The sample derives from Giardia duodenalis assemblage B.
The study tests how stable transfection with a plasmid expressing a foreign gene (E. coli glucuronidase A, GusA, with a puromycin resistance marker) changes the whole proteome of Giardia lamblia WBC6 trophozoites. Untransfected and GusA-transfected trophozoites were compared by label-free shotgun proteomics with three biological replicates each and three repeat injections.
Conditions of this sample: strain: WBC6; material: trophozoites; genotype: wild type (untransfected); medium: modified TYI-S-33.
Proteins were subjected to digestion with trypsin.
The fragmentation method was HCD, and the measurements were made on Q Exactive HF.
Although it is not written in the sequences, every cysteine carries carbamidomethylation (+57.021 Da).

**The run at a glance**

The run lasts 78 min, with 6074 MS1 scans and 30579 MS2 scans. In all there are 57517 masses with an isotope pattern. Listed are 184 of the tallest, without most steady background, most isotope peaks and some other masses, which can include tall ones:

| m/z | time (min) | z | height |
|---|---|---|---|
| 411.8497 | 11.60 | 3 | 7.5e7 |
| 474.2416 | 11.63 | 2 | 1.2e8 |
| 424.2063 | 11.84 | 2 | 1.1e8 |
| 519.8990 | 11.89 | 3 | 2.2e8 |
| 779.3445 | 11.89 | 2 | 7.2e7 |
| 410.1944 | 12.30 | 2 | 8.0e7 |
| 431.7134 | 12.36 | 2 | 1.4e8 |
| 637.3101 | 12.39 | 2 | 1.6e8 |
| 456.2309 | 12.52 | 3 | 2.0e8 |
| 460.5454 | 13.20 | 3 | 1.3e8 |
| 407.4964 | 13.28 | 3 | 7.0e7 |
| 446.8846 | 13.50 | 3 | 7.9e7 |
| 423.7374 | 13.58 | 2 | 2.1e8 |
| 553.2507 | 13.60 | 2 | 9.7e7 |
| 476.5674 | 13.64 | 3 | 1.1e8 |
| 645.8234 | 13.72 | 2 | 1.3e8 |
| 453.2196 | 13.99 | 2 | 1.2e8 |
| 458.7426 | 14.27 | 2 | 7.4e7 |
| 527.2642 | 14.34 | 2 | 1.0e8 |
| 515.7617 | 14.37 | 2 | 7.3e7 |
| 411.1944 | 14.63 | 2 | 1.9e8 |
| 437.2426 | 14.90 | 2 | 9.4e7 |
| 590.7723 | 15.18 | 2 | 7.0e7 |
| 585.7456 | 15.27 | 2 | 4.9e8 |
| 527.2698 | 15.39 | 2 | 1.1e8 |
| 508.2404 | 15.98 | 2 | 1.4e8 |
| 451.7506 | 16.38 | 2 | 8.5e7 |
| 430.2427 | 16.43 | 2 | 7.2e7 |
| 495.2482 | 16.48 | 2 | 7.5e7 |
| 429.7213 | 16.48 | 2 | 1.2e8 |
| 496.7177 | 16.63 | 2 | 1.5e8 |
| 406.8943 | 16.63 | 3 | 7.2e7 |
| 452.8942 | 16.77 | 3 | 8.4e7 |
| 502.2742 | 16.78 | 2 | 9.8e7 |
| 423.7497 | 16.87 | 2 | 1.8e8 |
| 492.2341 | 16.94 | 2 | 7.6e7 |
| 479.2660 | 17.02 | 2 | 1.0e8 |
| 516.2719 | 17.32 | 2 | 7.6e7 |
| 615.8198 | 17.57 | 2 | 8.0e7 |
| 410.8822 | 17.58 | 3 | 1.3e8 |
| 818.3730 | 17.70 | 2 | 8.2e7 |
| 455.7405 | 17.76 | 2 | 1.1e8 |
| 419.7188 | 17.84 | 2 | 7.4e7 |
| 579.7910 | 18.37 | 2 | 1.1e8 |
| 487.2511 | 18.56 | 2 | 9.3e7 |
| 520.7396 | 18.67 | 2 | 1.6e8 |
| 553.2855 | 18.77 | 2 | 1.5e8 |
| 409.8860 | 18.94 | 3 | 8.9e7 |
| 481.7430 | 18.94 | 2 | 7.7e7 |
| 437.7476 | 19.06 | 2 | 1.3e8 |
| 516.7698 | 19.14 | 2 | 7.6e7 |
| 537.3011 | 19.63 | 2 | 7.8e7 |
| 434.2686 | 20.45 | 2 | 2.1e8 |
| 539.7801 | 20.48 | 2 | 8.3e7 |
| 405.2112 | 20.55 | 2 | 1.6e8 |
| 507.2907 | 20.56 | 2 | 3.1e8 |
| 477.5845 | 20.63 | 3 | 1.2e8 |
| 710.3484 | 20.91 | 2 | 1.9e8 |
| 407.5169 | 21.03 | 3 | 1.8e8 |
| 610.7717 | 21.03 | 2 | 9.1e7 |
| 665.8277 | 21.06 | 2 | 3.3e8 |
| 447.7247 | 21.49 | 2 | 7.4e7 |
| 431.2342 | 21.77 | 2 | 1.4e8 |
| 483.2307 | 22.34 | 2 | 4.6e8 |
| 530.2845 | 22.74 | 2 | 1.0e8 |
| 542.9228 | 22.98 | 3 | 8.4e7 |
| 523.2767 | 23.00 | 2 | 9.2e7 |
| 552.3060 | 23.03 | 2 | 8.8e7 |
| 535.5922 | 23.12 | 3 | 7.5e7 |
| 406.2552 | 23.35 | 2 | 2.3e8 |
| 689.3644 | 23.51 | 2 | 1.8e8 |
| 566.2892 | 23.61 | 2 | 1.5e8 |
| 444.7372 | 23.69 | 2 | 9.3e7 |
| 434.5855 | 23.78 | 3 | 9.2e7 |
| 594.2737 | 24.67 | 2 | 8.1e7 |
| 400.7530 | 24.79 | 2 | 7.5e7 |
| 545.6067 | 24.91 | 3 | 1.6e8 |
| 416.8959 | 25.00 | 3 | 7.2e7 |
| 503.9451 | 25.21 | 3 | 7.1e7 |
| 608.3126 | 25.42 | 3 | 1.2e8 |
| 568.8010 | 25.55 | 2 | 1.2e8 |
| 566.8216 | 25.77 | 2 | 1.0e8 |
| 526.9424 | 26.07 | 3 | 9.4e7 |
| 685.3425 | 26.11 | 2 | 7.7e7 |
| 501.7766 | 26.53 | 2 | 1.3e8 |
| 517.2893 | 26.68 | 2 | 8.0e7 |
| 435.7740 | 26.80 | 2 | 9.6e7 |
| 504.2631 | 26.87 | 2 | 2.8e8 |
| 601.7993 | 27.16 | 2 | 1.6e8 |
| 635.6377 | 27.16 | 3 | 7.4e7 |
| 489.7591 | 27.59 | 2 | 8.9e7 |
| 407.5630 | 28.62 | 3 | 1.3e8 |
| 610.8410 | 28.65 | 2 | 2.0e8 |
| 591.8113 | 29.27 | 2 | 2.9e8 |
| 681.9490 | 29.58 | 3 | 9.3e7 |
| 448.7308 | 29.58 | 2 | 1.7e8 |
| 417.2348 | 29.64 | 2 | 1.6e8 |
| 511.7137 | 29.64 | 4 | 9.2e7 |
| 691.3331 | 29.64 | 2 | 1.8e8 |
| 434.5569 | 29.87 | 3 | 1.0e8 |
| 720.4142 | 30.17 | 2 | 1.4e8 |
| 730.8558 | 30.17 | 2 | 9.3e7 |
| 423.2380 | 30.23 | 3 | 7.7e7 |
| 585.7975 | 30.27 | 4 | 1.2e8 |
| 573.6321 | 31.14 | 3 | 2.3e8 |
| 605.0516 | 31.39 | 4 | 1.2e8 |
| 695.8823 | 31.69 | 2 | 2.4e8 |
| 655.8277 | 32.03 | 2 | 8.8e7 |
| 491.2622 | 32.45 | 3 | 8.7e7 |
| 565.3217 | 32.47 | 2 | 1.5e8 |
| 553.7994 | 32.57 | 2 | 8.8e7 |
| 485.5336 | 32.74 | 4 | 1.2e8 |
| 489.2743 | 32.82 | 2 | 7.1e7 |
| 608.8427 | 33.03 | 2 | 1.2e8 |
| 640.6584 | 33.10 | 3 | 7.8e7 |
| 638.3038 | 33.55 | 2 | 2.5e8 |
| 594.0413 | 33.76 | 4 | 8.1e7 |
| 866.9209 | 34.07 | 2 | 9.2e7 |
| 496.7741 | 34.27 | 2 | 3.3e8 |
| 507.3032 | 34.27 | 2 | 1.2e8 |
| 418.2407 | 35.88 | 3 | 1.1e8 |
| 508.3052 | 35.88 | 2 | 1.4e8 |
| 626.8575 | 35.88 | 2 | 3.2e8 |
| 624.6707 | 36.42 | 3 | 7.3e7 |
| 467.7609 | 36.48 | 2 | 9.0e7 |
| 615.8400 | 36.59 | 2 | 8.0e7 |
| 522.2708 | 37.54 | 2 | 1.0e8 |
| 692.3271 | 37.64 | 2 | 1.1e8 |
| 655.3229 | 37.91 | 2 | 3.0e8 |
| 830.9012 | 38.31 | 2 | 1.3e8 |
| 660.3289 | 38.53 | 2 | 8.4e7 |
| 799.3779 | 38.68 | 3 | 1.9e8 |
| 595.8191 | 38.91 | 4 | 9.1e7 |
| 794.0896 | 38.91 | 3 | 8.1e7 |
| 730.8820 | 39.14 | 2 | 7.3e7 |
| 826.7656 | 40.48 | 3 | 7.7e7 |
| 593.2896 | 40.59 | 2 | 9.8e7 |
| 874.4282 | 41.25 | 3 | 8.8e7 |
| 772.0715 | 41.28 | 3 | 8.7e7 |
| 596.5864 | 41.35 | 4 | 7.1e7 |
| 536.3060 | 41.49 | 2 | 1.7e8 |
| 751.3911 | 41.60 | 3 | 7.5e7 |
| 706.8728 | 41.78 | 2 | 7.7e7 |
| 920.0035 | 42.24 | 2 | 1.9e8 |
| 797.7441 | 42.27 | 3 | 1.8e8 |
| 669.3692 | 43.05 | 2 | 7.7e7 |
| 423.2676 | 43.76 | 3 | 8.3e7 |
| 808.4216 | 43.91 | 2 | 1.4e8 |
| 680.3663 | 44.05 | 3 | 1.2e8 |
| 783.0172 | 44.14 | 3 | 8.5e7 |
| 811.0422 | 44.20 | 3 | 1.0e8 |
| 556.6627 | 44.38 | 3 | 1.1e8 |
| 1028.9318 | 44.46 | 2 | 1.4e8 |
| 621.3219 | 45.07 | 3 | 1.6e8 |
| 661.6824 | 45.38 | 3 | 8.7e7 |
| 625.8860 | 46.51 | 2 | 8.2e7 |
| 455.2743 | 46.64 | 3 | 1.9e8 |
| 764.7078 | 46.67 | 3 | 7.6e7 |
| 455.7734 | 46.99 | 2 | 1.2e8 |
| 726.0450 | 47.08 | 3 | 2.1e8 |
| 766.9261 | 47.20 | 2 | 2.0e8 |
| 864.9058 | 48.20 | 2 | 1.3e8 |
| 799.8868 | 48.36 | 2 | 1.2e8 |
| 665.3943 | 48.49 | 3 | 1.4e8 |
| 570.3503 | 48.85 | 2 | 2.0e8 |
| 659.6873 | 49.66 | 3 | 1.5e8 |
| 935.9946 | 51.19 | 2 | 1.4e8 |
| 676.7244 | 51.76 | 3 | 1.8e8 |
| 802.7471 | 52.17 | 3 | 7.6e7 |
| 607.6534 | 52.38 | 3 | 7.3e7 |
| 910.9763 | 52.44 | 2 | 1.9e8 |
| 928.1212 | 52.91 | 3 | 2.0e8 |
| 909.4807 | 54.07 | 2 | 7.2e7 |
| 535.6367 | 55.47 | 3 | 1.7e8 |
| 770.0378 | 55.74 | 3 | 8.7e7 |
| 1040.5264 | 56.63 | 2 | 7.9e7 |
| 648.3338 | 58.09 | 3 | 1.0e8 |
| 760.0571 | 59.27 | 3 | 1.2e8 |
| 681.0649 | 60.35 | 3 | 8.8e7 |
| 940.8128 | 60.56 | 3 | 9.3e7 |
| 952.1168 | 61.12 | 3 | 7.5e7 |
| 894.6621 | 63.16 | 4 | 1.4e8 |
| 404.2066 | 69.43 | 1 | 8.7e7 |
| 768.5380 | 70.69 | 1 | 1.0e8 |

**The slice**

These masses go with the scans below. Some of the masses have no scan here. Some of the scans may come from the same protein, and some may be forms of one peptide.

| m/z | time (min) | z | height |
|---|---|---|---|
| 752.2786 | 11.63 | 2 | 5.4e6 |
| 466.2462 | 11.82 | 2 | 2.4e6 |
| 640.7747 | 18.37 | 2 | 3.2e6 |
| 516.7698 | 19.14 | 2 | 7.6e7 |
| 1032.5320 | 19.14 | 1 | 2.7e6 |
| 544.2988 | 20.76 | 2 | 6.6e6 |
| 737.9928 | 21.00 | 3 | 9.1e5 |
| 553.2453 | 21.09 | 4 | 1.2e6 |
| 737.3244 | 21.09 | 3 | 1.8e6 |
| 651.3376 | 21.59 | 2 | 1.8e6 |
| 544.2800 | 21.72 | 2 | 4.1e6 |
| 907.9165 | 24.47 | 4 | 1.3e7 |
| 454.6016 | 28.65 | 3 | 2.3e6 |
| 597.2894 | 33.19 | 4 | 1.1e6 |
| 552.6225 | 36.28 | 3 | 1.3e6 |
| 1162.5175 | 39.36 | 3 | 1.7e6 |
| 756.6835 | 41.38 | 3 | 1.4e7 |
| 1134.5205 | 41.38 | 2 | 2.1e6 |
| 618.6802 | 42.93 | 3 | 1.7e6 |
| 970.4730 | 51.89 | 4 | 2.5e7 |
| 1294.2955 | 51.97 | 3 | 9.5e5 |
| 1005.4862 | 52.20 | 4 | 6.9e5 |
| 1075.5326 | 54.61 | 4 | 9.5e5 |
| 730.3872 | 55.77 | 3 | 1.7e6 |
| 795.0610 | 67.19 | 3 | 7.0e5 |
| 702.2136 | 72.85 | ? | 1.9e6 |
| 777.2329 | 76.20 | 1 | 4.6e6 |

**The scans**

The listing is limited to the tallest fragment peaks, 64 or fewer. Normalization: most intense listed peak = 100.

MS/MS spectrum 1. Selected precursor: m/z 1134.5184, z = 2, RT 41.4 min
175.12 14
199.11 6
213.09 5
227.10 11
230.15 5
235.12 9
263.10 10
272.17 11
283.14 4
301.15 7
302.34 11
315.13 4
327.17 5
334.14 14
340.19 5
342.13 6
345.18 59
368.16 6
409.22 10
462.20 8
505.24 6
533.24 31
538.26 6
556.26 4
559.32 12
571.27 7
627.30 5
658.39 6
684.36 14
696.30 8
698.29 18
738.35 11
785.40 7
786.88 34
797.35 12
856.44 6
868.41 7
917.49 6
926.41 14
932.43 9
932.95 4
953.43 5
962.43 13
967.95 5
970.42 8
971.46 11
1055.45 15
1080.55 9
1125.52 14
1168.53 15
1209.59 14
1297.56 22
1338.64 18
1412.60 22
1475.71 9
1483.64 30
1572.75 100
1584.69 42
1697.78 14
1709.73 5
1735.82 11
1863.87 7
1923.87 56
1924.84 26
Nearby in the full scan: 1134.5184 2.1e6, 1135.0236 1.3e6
Peaks accounted for: 175.12: y1+, 409.22: y3+, 538.26: y4+, 698.29: y5+, 797.35: y6+, 926.41: y7+, 1055.45: y8+, 1168.53: y9+, 1297.56: y10+, 1412.60: y11+, 1483.64: y12+, 1584.69: y13+, 1697.78: y14+, 1923.87: y16+, 962.43: y16++, 230.15: b2+, 345.18: b3+, 571.27: b5+, 684.36: b6+, 785.40: b7+, 856.44: b8+, 971.46: b9+, 953.43: y16-H2O++, 327.17: b3-H2O+, 1125.52: precursor-H2O++, 199.11: internal-PE-CO, 213.09: internal-DP, 227.10: internal-PE, 340.19: internal-PEL, 342.13: internal-DPE, 627.30: internal-PELTAD
Putative peptide: KTDPELTADELEEVCEAYR - very strong, 99%

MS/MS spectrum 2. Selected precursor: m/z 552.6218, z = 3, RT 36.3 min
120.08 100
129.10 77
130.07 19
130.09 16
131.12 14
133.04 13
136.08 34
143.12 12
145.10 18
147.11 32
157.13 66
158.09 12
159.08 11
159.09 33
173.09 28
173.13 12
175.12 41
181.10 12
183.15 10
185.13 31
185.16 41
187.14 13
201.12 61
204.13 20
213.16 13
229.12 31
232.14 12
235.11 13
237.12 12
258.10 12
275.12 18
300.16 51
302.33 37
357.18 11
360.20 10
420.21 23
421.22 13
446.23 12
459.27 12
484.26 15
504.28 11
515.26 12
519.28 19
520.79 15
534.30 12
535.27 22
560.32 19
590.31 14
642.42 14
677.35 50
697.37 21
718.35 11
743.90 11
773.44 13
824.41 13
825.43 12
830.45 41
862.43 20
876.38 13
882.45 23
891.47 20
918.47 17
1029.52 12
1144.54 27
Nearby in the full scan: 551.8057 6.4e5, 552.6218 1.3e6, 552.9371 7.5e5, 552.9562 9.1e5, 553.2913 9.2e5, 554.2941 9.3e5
Peaks accounted for: 175.12: y1+, 232.14: y2+, 360.20: y3+, 459.27: y4+, 560.32: y5+, 697.37: y6+, 825.43: y7+, 882.45: y8+, 1029.52: y9+, 515.26: y9++, 1144.54: y10+, 185.13: b2+, 300.16: b3+, 158.09: y1-NH3+, 157.13: a2+, 120.08: immonium F
Putative peptide: IADLVDFGQHTVQGR - very strong, 99%
Apparently also in the isolation window: IKDSDSWFSAVSEGK (3+), giving 147.11: y1+, 204.13: y2+, 420.21: y4+, 519.28: y5+, 590.31: y6+, 677.35: y7+

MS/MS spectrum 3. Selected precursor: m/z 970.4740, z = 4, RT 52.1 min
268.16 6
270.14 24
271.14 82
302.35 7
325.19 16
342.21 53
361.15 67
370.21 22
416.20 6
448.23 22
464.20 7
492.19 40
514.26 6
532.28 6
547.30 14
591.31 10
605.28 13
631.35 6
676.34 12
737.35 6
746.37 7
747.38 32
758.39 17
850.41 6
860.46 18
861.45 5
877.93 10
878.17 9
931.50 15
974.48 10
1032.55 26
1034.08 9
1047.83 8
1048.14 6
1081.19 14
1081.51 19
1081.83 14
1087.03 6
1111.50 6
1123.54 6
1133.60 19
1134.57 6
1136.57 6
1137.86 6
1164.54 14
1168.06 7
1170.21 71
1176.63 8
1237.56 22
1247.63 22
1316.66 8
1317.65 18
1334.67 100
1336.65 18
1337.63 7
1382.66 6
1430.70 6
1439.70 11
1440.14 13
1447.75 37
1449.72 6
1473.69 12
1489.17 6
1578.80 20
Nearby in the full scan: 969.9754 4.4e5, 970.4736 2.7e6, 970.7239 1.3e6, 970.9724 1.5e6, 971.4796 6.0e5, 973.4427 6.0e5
Peaks accounted for: 591.31: y5+, 850.41: y7+, 1123.54: y9+, 1237.56: y10+, 1336.65: y11+, 1473.69: y12+, 737.35: y12++, 974.48: y16++, 1111.50: y18++, 1168.06: y19++, 1317.65: y22++, 1439.70: y24++, 1489.17: y25++, 1081.19: y27+++, 1137.86: y29+++, 1170.21: y30+++, 271.14: b3+, 370.21: b4+, 342.21: a4+, 268.16: internal-PGI, 532.28: internal-PGITY, 631.35: internal-PGITYV
Putative peptide: VGNVPGITYVDENGKLCNPTYLHVNCIMQSLESR at M+1 - moderate, 70% / VGNVPGITYVDEN[Deamidated]GKLCNPTYLHVNCIMQSLESR - very weak, 20%

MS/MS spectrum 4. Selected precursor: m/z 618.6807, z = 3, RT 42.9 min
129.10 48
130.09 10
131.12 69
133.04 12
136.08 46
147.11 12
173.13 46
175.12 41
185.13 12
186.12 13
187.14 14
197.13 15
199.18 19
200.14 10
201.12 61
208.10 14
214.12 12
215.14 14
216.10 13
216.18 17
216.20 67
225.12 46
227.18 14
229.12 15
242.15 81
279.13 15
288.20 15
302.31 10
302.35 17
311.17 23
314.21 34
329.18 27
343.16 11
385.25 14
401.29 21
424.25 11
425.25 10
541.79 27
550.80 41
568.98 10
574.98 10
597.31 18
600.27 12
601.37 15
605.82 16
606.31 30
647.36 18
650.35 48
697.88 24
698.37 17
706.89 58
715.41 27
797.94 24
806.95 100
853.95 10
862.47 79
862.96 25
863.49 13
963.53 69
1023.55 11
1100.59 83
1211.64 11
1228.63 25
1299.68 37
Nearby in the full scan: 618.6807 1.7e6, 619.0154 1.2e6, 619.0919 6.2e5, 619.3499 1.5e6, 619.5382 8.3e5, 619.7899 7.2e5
Peaks accounted for: 175.12: y1+, 288.20: y2+, 401.29: y3+, 601.37: y5+, 715.41: y6+, 862.47: y7+, 963.53: y8+, 1100.59: y9+, 550.80: y9++, 1228.63: y10+, 1299.68: y11+, 650.35: y11++, 706.89: y12++, 806.95: y14++, 242.15: b2+, 329.18: b3+, 541.79: y9-H2O++, 605.82: y10-H2O++, 606.31: y10-NH3++, 697.88: y12-H2O++, 797.94: y14-H2O++, 225.12: b2-NH3+, 311.17: b3-H2O+, 424.25: b4-H2O+, 173.13: internal-SI-CO, 185.13: internal-LA, 199.18: internal-IL-CO, 201.12: internal-SI, 216.10: internal-QS, 227.18: internal-IL, 314.21: internal-SIL, 385.25: internal-SILA
Putative peptide: IQSILAQHTFNAELLR - very strong, 99%

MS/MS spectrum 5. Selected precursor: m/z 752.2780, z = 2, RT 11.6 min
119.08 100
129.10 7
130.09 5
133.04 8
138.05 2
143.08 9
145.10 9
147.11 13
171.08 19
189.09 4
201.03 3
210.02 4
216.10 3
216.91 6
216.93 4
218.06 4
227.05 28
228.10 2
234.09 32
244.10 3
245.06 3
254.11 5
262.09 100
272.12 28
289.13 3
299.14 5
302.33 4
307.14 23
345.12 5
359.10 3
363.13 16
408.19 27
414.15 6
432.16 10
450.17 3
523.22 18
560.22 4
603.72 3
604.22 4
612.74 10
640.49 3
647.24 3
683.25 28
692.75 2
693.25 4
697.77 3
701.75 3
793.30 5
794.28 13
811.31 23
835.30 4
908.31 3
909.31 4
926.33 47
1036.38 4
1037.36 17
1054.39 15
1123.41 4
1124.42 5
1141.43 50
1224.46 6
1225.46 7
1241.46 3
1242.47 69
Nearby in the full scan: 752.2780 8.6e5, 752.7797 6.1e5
Peaks accounted for: 147.11: y1+, 307.14: y2+, 408.19: y3+, 523.22: y4+, 683.25: y5+, 811.31: y6+, 926.33: y7+, 1054.39: y8+, 1141.43: y9+, 1242.47: y10+, 701.75: y11++, 262.09: b2+, 363.13: b3+, 450.17: b4+, 693.25: b6+, 129.10: y1-H2O+, 130.09: y1-NH3+, 289.13: y2-H2O+, 793.30: y6-H2O+, 794.28: y6-NH3+, 909.31: y7-NH3+, 1036.38: y8-H2O+, 1037.36: y8-NH3+, 1123.41: y9-H2O+, 1224.46: y10-H2O+, 612.74: y10-H2O++, 692.75: y11-H2O++, 345.12: b3-H2O+, 432.16: b4-H2O+, 234.09: a2+, 171.08: internal-TS-H2O, 189.09: internal-TS, 216.10: internal-SQ, 133.04: immonium C(cam), 1124.42: y9-H2O+ 13C, 1225.46: y10-H2O+ 13C
Putative peptide: TCTSQDQCDTCK - very strong, 99%

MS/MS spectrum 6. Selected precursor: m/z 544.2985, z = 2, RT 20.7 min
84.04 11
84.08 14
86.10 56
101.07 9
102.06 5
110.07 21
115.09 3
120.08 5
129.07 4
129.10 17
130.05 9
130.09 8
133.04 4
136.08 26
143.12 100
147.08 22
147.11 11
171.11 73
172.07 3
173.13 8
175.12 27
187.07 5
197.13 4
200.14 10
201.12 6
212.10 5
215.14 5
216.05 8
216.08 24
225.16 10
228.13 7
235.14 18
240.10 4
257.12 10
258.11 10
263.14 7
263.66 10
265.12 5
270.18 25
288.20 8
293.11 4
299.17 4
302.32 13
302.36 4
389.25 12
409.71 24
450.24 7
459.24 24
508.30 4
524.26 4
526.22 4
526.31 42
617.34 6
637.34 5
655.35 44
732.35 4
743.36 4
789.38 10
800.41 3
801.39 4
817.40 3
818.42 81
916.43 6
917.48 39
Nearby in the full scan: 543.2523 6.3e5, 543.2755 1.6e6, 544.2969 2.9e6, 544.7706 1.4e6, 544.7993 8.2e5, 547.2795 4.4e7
Peaks accounted for: 175.12: y1+, 288.20: y2+, 389.25: y3+, 526.31: y4+, 263.66: y4++, 655.35: y5+, 818.42: y6+, 409.71: y6++, 917.48: y7+, 459.24: y7++, 171.11: b2+, 270.18: b3+, 508.30: y4-H2O+, 637.34: y5-H2O+, 801.39: y6-NH3+, 450.24: y7-H2O++, 143.12: a2+, 197.13: internal-TI-H2O, 215.14: internal-TI, 235.14: internal-VY-CO, 263.14: internal-VY, 265.12: internal-YE-CO, 293.11: internal-YE, 84.04: immonium E-H2O, 86.10: immonium L/I, 102.06: immonium E, 110.07: immonium H, 136.08: immonium Y
Putative peptide: GIVYEHTIR - very strong, 99%

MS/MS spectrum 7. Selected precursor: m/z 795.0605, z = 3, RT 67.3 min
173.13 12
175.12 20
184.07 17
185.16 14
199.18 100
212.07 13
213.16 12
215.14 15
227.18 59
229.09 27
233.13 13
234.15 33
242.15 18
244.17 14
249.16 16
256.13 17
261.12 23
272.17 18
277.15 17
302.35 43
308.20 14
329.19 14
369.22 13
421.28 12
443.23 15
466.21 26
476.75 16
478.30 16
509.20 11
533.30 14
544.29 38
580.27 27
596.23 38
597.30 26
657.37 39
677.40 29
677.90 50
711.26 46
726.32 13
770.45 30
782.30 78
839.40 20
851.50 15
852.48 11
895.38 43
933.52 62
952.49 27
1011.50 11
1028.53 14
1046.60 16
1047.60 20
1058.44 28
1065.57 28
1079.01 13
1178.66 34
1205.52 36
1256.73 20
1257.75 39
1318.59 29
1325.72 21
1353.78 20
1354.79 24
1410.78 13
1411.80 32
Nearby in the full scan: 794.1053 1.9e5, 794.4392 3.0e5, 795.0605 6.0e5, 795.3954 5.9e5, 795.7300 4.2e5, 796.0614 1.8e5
Peaks accounted for: 234.15: y2+, 509.20: y4+, 596.23: y5+, 711.26: y6+, 782.30: y7+, 895.38: y8+, 1058.44: y9+, 1205.52: y10+, 1318.59: y11+, 1079.01: y18++, 227.18: b2+, 952.49: b8+, 476.75: b8++, 1065.57: b9+, 533.30: b9++, 1178.66: b10+, 1325.72: b11+, 199.18: a2+
Putative peptide: LILQEMSHLLFYLADSCDSK - very strong, 99%

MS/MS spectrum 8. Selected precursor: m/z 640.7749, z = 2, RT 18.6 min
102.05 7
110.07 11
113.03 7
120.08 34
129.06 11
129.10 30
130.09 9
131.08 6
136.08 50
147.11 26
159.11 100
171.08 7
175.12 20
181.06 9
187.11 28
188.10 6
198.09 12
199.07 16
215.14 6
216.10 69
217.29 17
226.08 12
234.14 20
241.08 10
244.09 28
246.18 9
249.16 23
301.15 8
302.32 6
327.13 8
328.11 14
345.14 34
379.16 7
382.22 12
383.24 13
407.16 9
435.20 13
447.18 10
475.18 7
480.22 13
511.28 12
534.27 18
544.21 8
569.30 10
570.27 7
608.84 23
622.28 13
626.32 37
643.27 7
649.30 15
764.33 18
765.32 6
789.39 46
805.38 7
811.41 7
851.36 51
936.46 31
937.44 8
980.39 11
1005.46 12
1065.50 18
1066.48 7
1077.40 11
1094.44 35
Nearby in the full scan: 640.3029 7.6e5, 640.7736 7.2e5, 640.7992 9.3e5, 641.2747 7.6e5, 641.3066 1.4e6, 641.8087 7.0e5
Peaks accounted for: 175.12: y1+, 435.20: y3+, 534.27: y4+, 649.30: y5+, 764.33: y6+, 851.36: y7+, 980.39: y8+, 1094.44: y9+, 187.11: b2+, 301.15: b3+, 159.11: a2+, 102.05: immonium E
Putative peptide: SVNESDDVMER - very strong, 99%

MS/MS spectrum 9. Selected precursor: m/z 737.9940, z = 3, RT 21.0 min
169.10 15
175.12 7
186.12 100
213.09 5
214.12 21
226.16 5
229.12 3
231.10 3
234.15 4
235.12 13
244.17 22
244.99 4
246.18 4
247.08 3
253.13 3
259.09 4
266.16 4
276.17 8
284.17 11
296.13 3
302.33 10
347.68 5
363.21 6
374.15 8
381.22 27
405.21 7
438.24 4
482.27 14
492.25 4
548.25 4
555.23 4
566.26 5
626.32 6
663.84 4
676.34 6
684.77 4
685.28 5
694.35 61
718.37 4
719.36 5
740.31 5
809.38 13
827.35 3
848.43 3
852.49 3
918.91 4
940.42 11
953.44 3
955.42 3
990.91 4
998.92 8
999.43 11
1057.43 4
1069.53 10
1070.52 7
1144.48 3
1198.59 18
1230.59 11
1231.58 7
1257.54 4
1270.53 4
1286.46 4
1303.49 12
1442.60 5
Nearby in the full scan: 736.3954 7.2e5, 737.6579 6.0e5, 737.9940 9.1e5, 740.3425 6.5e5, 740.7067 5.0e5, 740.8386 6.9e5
Peaks accounted for: 284.17: y2+, 381.22: y3+, 482.27: y4+, 694.35: y6+, 347.68: y6++, 809.38: y7+, 940.42: y8+, 1257.54: y11+, 918.91: y17++, 998.92: y18++, 214.12: b2+, 374.15: b3+, 266.16: y2-H2O+, 363.21: y3-H2O+, 676.34: y6-H2O+, 186.12: a2+, 213.09: internal-DP, 231.10: internal-TE, 235.12: internal-PH, 247.08: internal-MD, 548.25: internal-PDTPH
Putative peptide: NVCGLSHANSTEMDPDTPHK at M+2 - very strong, 99%

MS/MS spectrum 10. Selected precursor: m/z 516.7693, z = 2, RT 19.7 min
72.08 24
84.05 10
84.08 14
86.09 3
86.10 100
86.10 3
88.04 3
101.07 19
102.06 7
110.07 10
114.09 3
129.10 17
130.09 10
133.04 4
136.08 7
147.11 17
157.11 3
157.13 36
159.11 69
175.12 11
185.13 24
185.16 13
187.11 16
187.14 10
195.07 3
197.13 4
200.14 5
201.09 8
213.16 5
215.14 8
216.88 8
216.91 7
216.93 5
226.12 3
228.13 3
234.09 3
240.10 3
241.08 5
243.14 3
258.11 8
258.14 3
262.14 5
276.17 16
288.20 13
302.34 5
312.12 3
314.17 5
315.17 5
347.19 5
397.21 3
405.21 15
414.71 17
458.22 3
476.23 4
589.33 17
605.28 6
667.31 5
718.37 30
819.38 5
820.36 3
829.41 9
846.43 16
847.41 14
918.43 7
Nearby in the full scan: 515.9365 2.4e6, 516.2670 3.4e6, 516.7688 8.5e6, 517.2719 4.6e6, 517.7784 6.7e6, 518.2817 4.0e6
Peaks accounted for: 175.12: y1+, 276.17: y2+, 405.21: y3+, 589.33: y5+, 718.37: y6+, 846.43: y7+, 187.11: b2+, 315.17: b3+, 157.11: y1-H2O+, 829.41: y7-NH3+, 414.71: y7-H2O++, 159.11: a2+, 157.13: internal-AI-CO, 185.13: internal-AI, 200.14: internal-VQ-CO, 201.09: internal-EA, 215.14: internal-IE-CO, 228.13: internal-VQ, 240.10: internal-QE-H2O, 243.14: internal-IE, 258.11: internal-QE, 314.17: internal-EAI, 72.08: immonium V, 84.05: immonium E-H2O, 86.10: immonium L/I, 101.07: immonium Q, 102.06: immonium E
Putative peptide: SVQEAIETR - strong, 90%

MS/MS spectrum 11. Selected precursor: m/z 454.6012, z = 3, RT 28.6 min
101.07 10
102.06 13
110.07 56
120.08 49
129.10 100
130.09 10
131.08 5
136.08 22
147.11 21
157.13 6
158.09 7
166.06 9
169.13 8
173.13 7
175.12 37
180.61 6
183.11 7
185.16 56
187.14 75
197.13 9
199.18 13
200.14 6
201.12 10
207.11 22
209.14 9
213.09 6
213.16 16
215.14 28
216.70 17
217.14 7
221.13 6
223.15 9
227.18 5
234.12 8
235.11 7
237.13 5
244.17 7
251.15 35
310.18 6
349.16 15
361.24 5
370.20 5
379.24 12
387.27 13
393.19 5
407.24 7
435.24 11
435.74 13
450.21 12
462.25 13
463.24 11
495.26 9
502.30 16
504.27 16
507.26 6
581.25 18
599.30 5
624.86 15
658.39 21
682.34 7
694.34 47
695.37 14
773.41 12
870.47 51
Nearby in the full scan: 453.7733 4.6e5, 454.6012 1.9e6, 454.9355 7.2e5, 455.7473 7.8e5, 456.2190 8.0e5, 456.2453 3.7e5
Peaks accounted for: 175.12: y1+, 387.27: y3+, 502.30: y4+, 658.39: y6+, 773.41: y7+, 870.47: y8+, 435.74: y8++, 504.27: y9++, 624.86: y11++, 158.09: y1-NH3+, 495.26: y9-H2O++, 169.13: b3-H2O++, 379.24: internal-KLH, 110.07: immonium H
Putative peptide: LKLHPDGVDIVR - very strong, 99%

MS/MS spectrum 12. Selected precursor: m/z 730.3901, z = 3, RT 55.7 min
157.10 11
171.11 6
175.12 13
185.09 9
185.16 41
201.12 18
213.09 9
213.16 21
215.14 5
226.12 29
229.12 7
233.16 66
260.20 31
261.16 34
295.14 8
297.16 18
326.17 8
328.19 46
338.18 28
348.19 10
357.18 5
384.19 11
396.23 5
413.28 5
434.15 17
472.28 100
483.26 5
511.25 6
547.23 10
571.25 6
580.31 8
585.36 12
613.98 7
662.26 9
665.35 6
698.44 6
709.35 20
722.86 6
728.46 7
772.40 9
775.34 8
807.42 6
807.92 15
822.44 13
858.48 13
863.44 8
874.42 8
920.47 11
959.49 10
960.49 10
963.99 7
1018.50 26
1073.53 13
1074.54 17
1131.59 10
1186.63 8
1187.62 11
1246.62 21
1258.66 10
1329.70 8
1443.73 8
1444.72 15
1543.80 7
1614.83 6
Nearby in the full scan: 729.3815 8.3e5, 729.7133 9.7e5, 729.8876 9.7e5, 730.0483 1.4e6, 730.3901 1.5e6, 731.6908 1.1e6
Peaks accounted for: 175.12: y1+, 338.18: y2+, 580.31: y4+, 709.35: y5+, 822.44: y6+, 959.49: y7+, 1074.54: y8+, 1187.62: y9+, 1258.66: y10+, 1329.70: y11+, 665.35: y11++, 1444.72: y12+, 722.86: y12++, 1543.80: y13+, 772.40: y13++, 1614.83: y14+, 807.92: y14++, 920.47: y16++, 613.98: y16+++, 963.99: y17++, 261.16: b2+, 348.19: b3+, 863.44: y15-NH3++, 233.16: a2+, 297.16: internal-PQA, 357.18: internal-AVDA, 384.19: internal-SPQA, 396.23: internal-PQAV, 960.49: y7+ 13C
Putative peptide: FLSPQAVDAALN[Deamidated]HIELEYR at M+2 - strong, 90%

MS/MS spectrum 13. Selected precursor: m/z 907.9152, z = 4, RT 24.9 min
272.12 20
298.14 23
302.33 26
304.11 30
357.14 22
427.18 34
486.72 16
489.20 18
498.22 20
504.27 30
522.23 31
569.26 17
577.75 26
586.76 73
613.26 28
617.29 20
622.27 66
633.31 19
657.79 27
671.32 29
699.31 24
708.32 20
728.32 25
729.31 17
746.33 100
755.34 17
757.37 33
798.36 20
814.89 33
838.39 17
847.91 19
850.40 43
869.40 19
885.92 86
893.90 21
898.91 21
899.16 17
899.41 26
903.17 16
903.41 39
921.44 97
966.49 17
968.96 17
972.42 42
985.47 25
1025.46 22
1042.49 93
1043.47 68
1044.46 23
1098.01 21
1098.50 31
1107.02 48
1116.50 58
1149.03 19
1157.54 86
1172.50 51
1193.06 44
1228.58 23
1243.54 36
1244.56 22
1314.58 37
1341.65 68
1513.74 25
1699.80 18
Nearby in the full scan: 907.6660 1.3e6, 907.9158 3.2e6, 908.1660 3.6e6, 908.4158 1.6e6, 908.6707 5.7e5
Peaks accounted for: -
Putative peptide: unidentified

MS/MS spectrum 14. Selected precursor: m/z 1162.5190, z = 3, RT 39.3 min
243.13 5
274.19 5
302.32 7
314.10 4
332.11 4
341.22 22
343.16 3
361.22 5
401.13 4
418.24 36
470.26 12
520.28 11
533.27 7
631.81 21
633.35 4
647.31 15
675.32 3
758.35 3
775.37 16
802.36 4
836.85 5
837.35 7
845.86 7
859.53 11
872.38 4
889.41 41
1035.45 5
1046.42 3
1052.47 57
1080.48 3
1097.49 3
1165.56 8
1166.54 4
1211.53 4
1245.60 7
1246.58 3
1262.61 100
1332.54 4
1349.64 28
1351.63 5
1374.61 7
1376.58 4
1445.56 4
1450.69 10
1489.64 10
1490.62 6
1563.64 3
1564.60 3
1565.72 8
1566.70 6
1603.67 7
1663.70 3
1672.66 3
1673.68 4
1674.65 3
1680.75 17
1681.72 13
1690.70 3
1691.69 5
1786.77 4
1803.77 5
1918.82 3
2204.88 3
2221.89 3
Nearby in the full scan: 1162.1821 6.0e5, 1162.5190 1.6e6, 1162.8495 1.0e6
Peaks accounted for: 274.19: y2+, 361.22: y3+, 418.24: y4+, 533.27: y5+, 647.31: y6+, 775.37: y7+, 889.41: y8+, 1052.47: y9+, 1165.56: y10+, 1262.61: y11+, 631.81: y11++, 1349.64: y12+, 675.32: y12++, 1450.69: y13+, 1565.72: y14+, 1680.75: y15+, 341.22: b3+, 470.26: b4+, 1097.49: b10+, 1211.53: b11+, 1374.61: b12+, 1489.64: b13+, 1603.67: b14+, 1690.70: b15+, 845.86: b15++, 1803.77: b16+, 1918.82: b17+, 758.35: y7-NH3+, 872.38: y8-NH3+, 1035.45: y9-NH3+, 1663.70: y15-NH3+, 1376.58: y25-NH3++, 1563.64: y28-NH3++, 1080.48: b10-NH3+, 1673.68: b15-NH3+, 836.85: b15-H2O++, 837.35: b15-NH3++, 1786.77: b16-NH3+, 2204.88: b20-NH3+, 243.13: internal-LE, 314.10: internal-DDT-H2O, 332.11: internal-DDT
Putative peptide: NLLEMNSASHNYDNSIDDTSPIYNQNDGSVR at M+2 - very strong, 99%

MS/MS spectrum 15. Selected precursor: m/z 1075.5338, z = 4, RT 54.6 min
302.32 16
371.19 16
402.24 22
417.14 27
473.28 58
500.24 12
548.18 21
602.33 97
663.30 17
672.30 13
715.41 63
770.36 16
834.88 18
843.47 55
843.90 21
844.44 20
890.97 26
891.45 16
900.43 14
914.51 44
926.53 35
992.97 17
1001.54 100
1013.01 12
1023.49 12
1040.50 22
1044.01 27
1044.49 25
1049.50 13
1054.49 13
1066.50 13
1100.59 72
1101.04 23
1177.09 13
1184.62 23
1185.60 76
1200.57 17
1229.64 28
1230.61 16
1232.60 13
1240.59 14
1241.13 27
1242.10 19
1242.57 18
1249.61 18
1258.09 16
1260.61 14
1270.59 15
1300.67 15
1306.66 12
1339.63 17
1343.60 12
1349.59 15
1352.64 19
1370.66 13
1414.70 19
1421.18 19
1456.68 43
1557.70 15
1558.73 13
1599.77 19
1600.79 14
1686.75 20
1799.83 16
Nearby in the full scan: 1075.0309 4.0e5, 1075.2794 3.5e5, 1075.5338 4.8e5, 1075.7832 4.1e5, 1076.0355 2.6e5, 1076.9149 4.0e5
Peaks accounted for: 402.24: y3+, 473.28: y4+, 602.33: y5+, 715.41: y6+, 843.47: y7+, 914.51: y8+, 1001.54: y9+, 1100.59: y10+, 1229.64: y11+, 1300.67: y12+, 1044.01: y19++, 1185.60: y22++, 1249.61: y23++, 1352.64: y36+++, 371.19: b3+, 500.24: b4+, 1242.57: b10+, 1343.60: b11+, 672.30: b11++, 1456.68: b12+, 1686.75: b14+, 843.90: b14++, 900.43: b15++, 992.97: b17++, 1049.50: b18++, 1023.49: b27+++, 1066.50: b28+++, 1232.60: b33+++, 1177.09: y22-NH3++, 1241.13: y23-NH3++, 663.30: b11-H2O++, 770.36: b13-H2O++, 834.88: b14-H2O++, 1040.50: b18-H2O++
Putative peptide: LQEELDDRENTITELQGLLDDQEGKNAEVSAQIEALNR at M+2 - moderate, 80% / LQEELDDRENTITELQGLLDDQEGKN[Deamidated]AEVSAQIEALNR at M+1 - very weak, 15%

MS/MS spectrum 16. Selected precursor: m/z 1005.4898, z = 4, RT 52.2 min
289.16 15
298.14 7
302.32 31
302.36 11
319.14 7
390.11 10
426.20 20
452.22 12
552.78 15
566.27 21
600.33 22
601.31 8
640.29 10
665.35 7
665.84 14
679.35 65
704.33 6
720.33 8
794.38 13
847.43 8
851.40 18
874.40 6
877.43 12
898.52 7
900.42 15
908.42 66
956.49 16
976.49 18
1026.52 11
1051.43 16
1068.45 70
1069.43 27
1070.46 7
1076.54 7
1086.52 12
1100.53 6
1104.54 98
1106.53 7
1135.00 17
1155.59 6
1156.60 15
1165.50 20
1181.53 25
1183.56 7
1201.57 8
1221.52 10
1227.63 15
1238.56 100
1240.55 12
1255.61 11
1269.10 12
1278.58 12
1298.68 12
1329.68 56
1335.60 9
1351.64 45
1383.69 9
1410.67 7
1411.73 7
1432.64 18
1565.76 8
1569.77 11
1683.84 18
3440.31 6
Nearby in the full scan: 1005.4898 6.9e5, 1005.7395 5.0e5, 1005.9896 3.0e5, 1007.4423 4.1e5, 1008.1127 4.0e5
Peaks accounted for: -
Putative peptide: not identified

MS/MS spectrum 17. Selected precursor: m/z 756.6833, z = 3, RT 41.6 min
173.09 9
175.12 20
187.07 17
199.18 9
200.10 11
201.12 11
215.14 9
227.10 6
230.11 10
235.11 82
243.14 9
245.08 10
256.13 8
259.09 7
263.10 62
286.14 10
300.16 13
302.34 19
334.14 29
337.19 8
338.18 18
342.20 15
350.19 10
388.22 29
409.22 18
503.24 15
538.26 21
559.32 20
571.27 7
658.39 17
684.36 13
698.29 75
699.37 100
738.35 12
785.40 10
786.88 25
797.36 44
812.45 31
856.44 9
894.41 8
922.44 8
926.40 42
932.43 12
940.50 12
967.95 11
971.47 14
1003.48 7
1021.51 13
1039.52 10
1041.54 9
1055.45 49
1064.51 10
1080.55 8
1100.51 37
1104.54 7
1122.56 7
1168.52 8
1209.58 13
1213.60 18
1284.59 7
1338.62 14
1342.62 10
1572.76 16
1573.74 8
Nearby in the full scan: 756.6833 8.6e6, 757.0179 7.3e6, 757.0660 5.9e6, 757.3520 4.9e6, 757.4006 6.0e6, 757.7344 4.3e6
Same neutral mass as scan 1, at another charge and at about the same time. Recurring here: scan 1's y1+, y3+, y4+, y5+, y6+, y7+, y8+ and y9+.
Peaks accounted for: 175.12: y1+, 338.18: y2+, 409.22: y3+, 538.26: y4+, 698.29: y5+, 797.36: y6+, 926.40: y7+, 1055.45: y8+, 1168.52: y9+, 173.09: b3++, 571.27: b5+, 286.14: b5++, 684.36: b6+, 785.40: b7+, 856.44: b8+, 971.47: b9+, 1100.51: b10+, 1213.60: b11+, 1342.62: b12+
Putative peptide: KTDPELTADELEEVCEAYR - very strong, 99%
Apparently also in the isolation window: DFAAGAYPHEEYCVVSSLPR (3+), giving 263.10: b2+, 334.14: b3+, 559.32: y5+, 658.39: y6+, 1080.55: y9+, 1209.58: y10+

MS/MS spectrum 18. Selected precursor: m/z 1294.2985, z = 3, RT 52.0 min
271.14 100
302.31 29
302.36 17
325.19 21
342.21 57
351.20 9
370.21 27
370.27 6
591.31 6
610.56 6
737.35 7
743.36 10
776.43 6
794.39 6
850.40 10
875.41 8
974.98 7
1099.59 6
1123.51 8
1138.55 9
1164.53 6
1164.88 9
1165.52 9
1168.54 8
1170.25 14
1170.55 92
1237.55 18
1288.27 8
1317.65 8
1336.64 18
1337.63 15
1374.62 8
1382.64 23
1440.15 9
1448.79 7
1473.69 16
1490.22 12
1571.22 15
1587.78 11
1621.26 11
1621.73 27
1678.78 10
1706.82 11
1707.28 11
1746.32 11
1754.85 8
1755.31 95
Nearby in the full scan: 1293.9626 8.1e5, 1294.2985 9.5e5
Peaks accounted for: 591.31: y5+, 850.40: y7+, 1123.51: y9+, 1237.55: y10+, 1336.64: y11+, 1473.69: y12+, 737.35: y12++, 875.41: y14++, 1382.64: y23++, 1440.15: y24++, 1571.22: y26++, 1621.73: y27++, 1706.82: y29++, 1755.31: y30++, 271.14: b3+, 370.21: b4+, 1746.32: y30-H2O++, 1138.55: b21-NH3++, 342.21: a4+
Putative peptide: VGNVPGITYVDEN[Deamidated]GKLCNPTYLHVNCIMQSLESR at M+2 - moderate, 75% / VGNVPGITYVDENGKLCN[Deamidated]PTYLHVNCIMQSLESR at M+2 - very weak, 15%

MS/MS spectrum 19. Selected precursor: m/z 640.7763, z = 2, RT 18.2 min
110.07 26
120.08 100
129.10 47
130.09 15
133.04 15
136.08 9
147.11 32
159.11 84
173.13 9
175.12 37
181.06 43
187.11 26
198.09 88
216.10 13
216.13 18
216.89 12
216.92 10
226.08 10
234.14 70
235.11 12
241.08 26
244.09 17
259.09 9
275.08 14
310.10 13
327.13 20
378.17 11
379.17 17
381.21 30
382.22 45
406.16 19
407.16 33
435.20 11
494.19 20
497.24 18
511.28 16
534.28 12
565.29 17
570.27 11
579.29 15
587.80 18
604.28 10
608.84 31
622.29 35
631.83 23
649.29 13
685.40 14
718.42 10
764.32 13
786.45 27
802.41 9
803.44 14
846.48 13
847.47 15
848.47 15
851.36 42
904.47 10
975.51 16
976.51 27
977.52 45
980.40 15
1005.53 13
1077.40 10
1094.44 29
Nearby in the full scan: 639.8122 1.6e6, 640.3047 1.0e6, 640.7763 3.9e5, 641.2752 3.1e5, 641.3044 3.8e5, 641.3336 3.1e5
The same precursor as scan 8 and at about the same time. Recurring here: that scan's y1+, y3+, y4+, y5+, y6+, y7+, y8+ and y9+.
Peaks accounted for: 175.12: y1+, 435.20: y3+, 534.28: y4+, 649.29: y5+, 764.32: y6+, 851.36: y7+, 980.40: y8+, 1094.44: y9+, 187.11: b2+, 159.11: a2+
Putative peptide: SVNESDDVMER - very strong, 99%

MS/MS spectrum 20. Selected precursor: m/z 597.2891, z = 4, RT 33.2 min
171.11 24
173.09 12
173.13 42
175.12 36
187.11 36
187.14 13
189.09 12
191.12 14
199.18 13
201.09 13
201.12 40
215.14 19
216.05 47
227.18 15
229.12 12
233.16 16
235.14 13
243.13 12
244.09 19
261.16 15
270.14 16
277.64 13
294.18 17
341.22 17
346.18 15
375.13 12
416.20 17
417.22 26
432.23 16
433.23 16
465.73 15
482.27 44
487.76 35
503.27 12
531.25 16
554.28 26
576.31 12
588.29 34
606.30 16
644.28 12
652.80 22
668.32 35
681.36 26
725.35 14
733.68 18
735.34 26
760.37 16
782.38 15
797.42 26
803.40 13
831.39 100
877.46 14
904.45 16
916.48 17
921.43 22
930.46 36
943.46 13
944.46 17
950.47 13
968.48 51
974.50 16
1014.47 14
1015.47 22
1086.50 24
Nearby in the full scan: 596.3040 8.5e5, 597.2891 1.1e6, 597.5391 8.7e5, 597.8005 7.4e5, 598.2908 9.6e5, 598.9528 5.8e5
Peaks accounted for: 175.12: y1+, 346.18: y3+, 417.22: y4+, 554.28: y5+, 277.64: y5++, 668.32: y6+, 831.39: y7+, 416.20: y7++, 930.46: y8+, 465.73: y8++, 531.25: y9++, 652.80: y11++, 733.68: y19+++, 187.11: b2+, 797.42: b7+, 968.48: b9+, 644.28: y11-NH3++, 261.16: b5-H2O++, 950.47: b9-H2O+, 375.13: internal-ENM, 482.27: internal-VRPE
Putative peptide: SVVRPEENGLENMVYNHANGR at M+1 - very strong, 98%

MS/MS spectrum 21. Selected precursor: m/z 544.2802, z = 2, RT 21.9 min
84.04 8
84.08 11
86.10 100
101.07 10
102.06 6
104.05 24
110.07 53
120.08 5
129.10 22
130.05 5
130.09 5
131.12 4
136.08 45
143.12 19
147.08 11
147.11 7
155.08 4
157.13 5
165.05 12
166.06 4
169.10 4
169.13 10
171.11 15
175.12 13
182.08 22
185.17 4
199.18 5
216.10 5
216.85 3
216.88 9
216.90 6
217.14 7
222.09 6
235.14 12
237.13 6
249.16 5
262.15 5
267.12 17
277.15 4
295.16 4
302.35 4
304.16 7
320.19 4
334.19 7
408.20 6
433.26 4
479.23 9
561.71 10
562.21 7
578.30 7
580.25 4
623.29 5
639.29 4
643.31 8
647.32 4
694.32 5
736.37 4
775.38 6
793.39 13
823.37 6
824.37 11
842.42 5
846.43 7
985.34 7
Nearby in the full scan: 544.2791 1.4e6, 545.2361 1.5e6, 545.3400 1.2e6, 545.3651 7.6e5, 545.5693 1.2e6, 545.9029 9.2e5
Peaks accounted for: -
Putative peptide: no peptide assigned

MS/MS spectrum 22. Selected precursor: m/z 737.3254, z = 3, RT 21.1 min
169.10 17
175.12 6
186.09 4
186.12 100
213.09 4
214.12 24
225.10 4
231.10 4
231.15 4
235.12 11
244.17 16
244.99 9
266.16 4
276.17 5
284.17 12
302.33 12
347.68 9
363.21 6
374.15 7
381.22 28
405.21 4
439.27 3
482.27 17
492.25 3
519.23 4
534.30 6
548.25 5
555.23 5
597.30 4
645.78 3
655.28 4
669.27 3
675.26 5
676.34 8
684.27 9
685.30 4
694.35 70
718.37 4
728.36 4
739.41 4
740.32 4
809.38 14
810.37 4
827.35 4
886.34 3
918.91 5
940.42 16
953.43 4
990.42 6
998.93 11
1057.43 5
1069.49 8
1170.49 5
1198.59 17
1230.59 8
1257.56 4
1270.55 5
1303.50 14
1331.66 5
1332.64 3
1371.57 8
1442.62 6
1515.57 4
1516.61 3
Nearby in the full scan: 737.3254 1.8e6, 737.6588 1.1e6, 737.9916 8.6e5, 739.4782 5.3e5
Peaks accounted for: 284.17: y2+, 381.22: y3+, 482.27: y4+, 597.30: y5+, 694.35: y6+, 347.68: y6++, 809.38: y7+, 940.42: y8+, 1442.62: y13+, 918.91: y17++, 998.93: y18++, 214.12: b2+, 374.15: b3+, 953.43: b9+, 1270.55: b12+, 1516.61: b14+, 266.16: y2-H2O+, 363.21: y3-H2O+, 676.34: y6-H2O+, 990.42: y18-NH3++, 186.12: a2+, 186.09: internal-AN, 213.09: internal-DP, 225.10: internal-SH, 231.10: internal-TE, 235.12: internal-PH, 548.25: internal-PDTPH
Putative peptide: NVCGLSHANSTEMDPDTPHK - very strong, 99%

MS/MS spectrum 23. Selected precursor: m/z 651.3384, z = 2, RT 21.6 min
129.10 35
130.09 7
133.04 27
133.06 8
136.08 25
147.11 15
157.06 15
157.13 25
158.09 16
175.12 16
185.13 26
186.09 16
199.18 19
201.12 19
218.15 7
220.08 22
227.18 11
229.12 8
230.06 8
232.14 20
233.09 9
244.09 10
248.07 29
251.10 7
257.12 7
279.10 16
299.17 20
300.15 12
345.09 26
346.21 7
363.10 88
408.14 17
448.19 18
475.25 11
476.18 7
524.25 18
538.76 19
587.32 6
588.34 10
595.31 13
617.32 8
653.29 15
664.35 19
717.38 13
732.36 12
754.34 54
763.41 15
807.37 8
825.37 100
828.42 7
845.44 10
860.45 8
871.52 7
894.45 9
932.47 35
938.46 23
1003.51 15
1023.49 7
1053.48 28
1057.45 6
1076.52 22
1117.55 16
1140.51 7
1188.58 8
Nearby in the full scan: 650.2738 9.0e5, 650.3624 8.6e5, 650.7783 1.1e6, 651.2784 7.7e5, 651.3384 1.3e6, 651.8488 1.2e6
Peaks accounted for: 147.11: y1+, 218.15: y2+, 346.21: y3+, 475.25: y4+, 588.34: y5+, 717.38: y6+, 845.44: y7+, 932.47: y8+, 1003.51: y9+, 1117.55: y10+, 1188.58: y11+, 185.13: b2+, 299.17: b3+, 129.10: y1-H2O+, 130.09: y1-NH3+, 201.12: y2-NH3+, 828.42: y7-NH3+, 938.46: b9-H2O+, 157.13: a2+, 257.12: internal-ANA
Putative peptide: IANASQELEQAK - very strong, 99%
Apparently also in the isolation window: ILSEKDAELER (2+), giving 175.12: y1+, 227.18: b2+, 617.32: y5+, 732.36: y6+, 860.45: y7+, 1076.52: y9+

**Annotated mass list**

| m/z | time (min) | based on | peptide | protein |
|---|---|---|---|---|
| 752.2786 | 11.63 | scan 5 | TCTSQDQCDTCK | - |
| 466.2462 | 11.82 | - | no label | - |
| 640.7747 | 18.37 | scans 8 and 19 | SVNESDDVMER | - |
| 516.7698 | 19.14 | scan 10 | SVQEAIETR | - |
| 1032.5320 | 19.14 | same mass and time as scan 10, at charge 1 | SVQEAIETR | - |
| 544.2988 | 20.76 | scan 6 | GIVYEHTIR | - |
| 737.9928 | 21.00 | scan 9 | NVCGLSHANSTEMDPDTPHK at M+2 | - |
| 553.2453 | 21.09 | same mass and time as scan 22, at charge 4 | NVCGLSHANSTEMDPDTPHK | - |
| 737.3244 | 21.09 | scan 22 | NVCGLSHANSTEMDPDTPHK | - |
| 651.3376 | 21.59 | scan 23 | IANASQELEQAK | - |
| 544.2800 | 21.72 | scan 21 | no label | - |
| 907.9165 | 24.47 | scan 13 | no label | - |
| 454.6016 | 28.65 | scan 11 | LKLHPDGVDIVR | - |
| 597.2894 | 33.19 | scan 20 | SVVRPEENGLENMVYNHANGR at M+1 | - |
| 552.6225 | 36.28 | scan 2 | IADLVDFGQHTVQGR | - |
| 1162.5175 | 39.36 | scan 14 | NLLEMNSASHNYDNSIDDTSPIYNQNDGSVR at M+2 | - |
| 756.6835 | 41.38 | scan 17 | KTDPELTADELEEVCEAYR | - |
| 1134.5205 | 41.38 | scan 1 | KTDPELTADELEEVCEAYR | - |
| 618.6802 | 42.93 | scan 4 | IQSILAQHTFNAELLR | - |
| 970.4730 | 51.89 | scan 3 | VGNVPGITYVDENGKLCNPTYLHVNCIMQSLESR at M+1 (uncertain) | - |
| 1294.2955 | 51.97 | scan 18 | VGNVPGITYVDEN[Deamidated]GKLCNPTYLHVNCIMQSLESR at M+2 (uncertain) | - |
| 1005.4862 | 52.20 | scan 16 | no label | - |
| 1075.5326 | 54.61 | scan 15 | LQEELDDRENTITELQGLLDDQEGKNAEVSAQIEALNR at M+2 (uncertain) | - |
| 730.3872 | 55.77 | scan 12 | FLSPQAVDAALN[Deamidated]HIELEYR at M+2 | - |
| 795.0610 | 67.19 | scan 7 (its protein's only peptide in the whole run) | LILQEMSHLLFYLADSCDSK | Preimplantation protein 3/ Mob1/phocein (A0A132NMG0) (rests on one peptide) |
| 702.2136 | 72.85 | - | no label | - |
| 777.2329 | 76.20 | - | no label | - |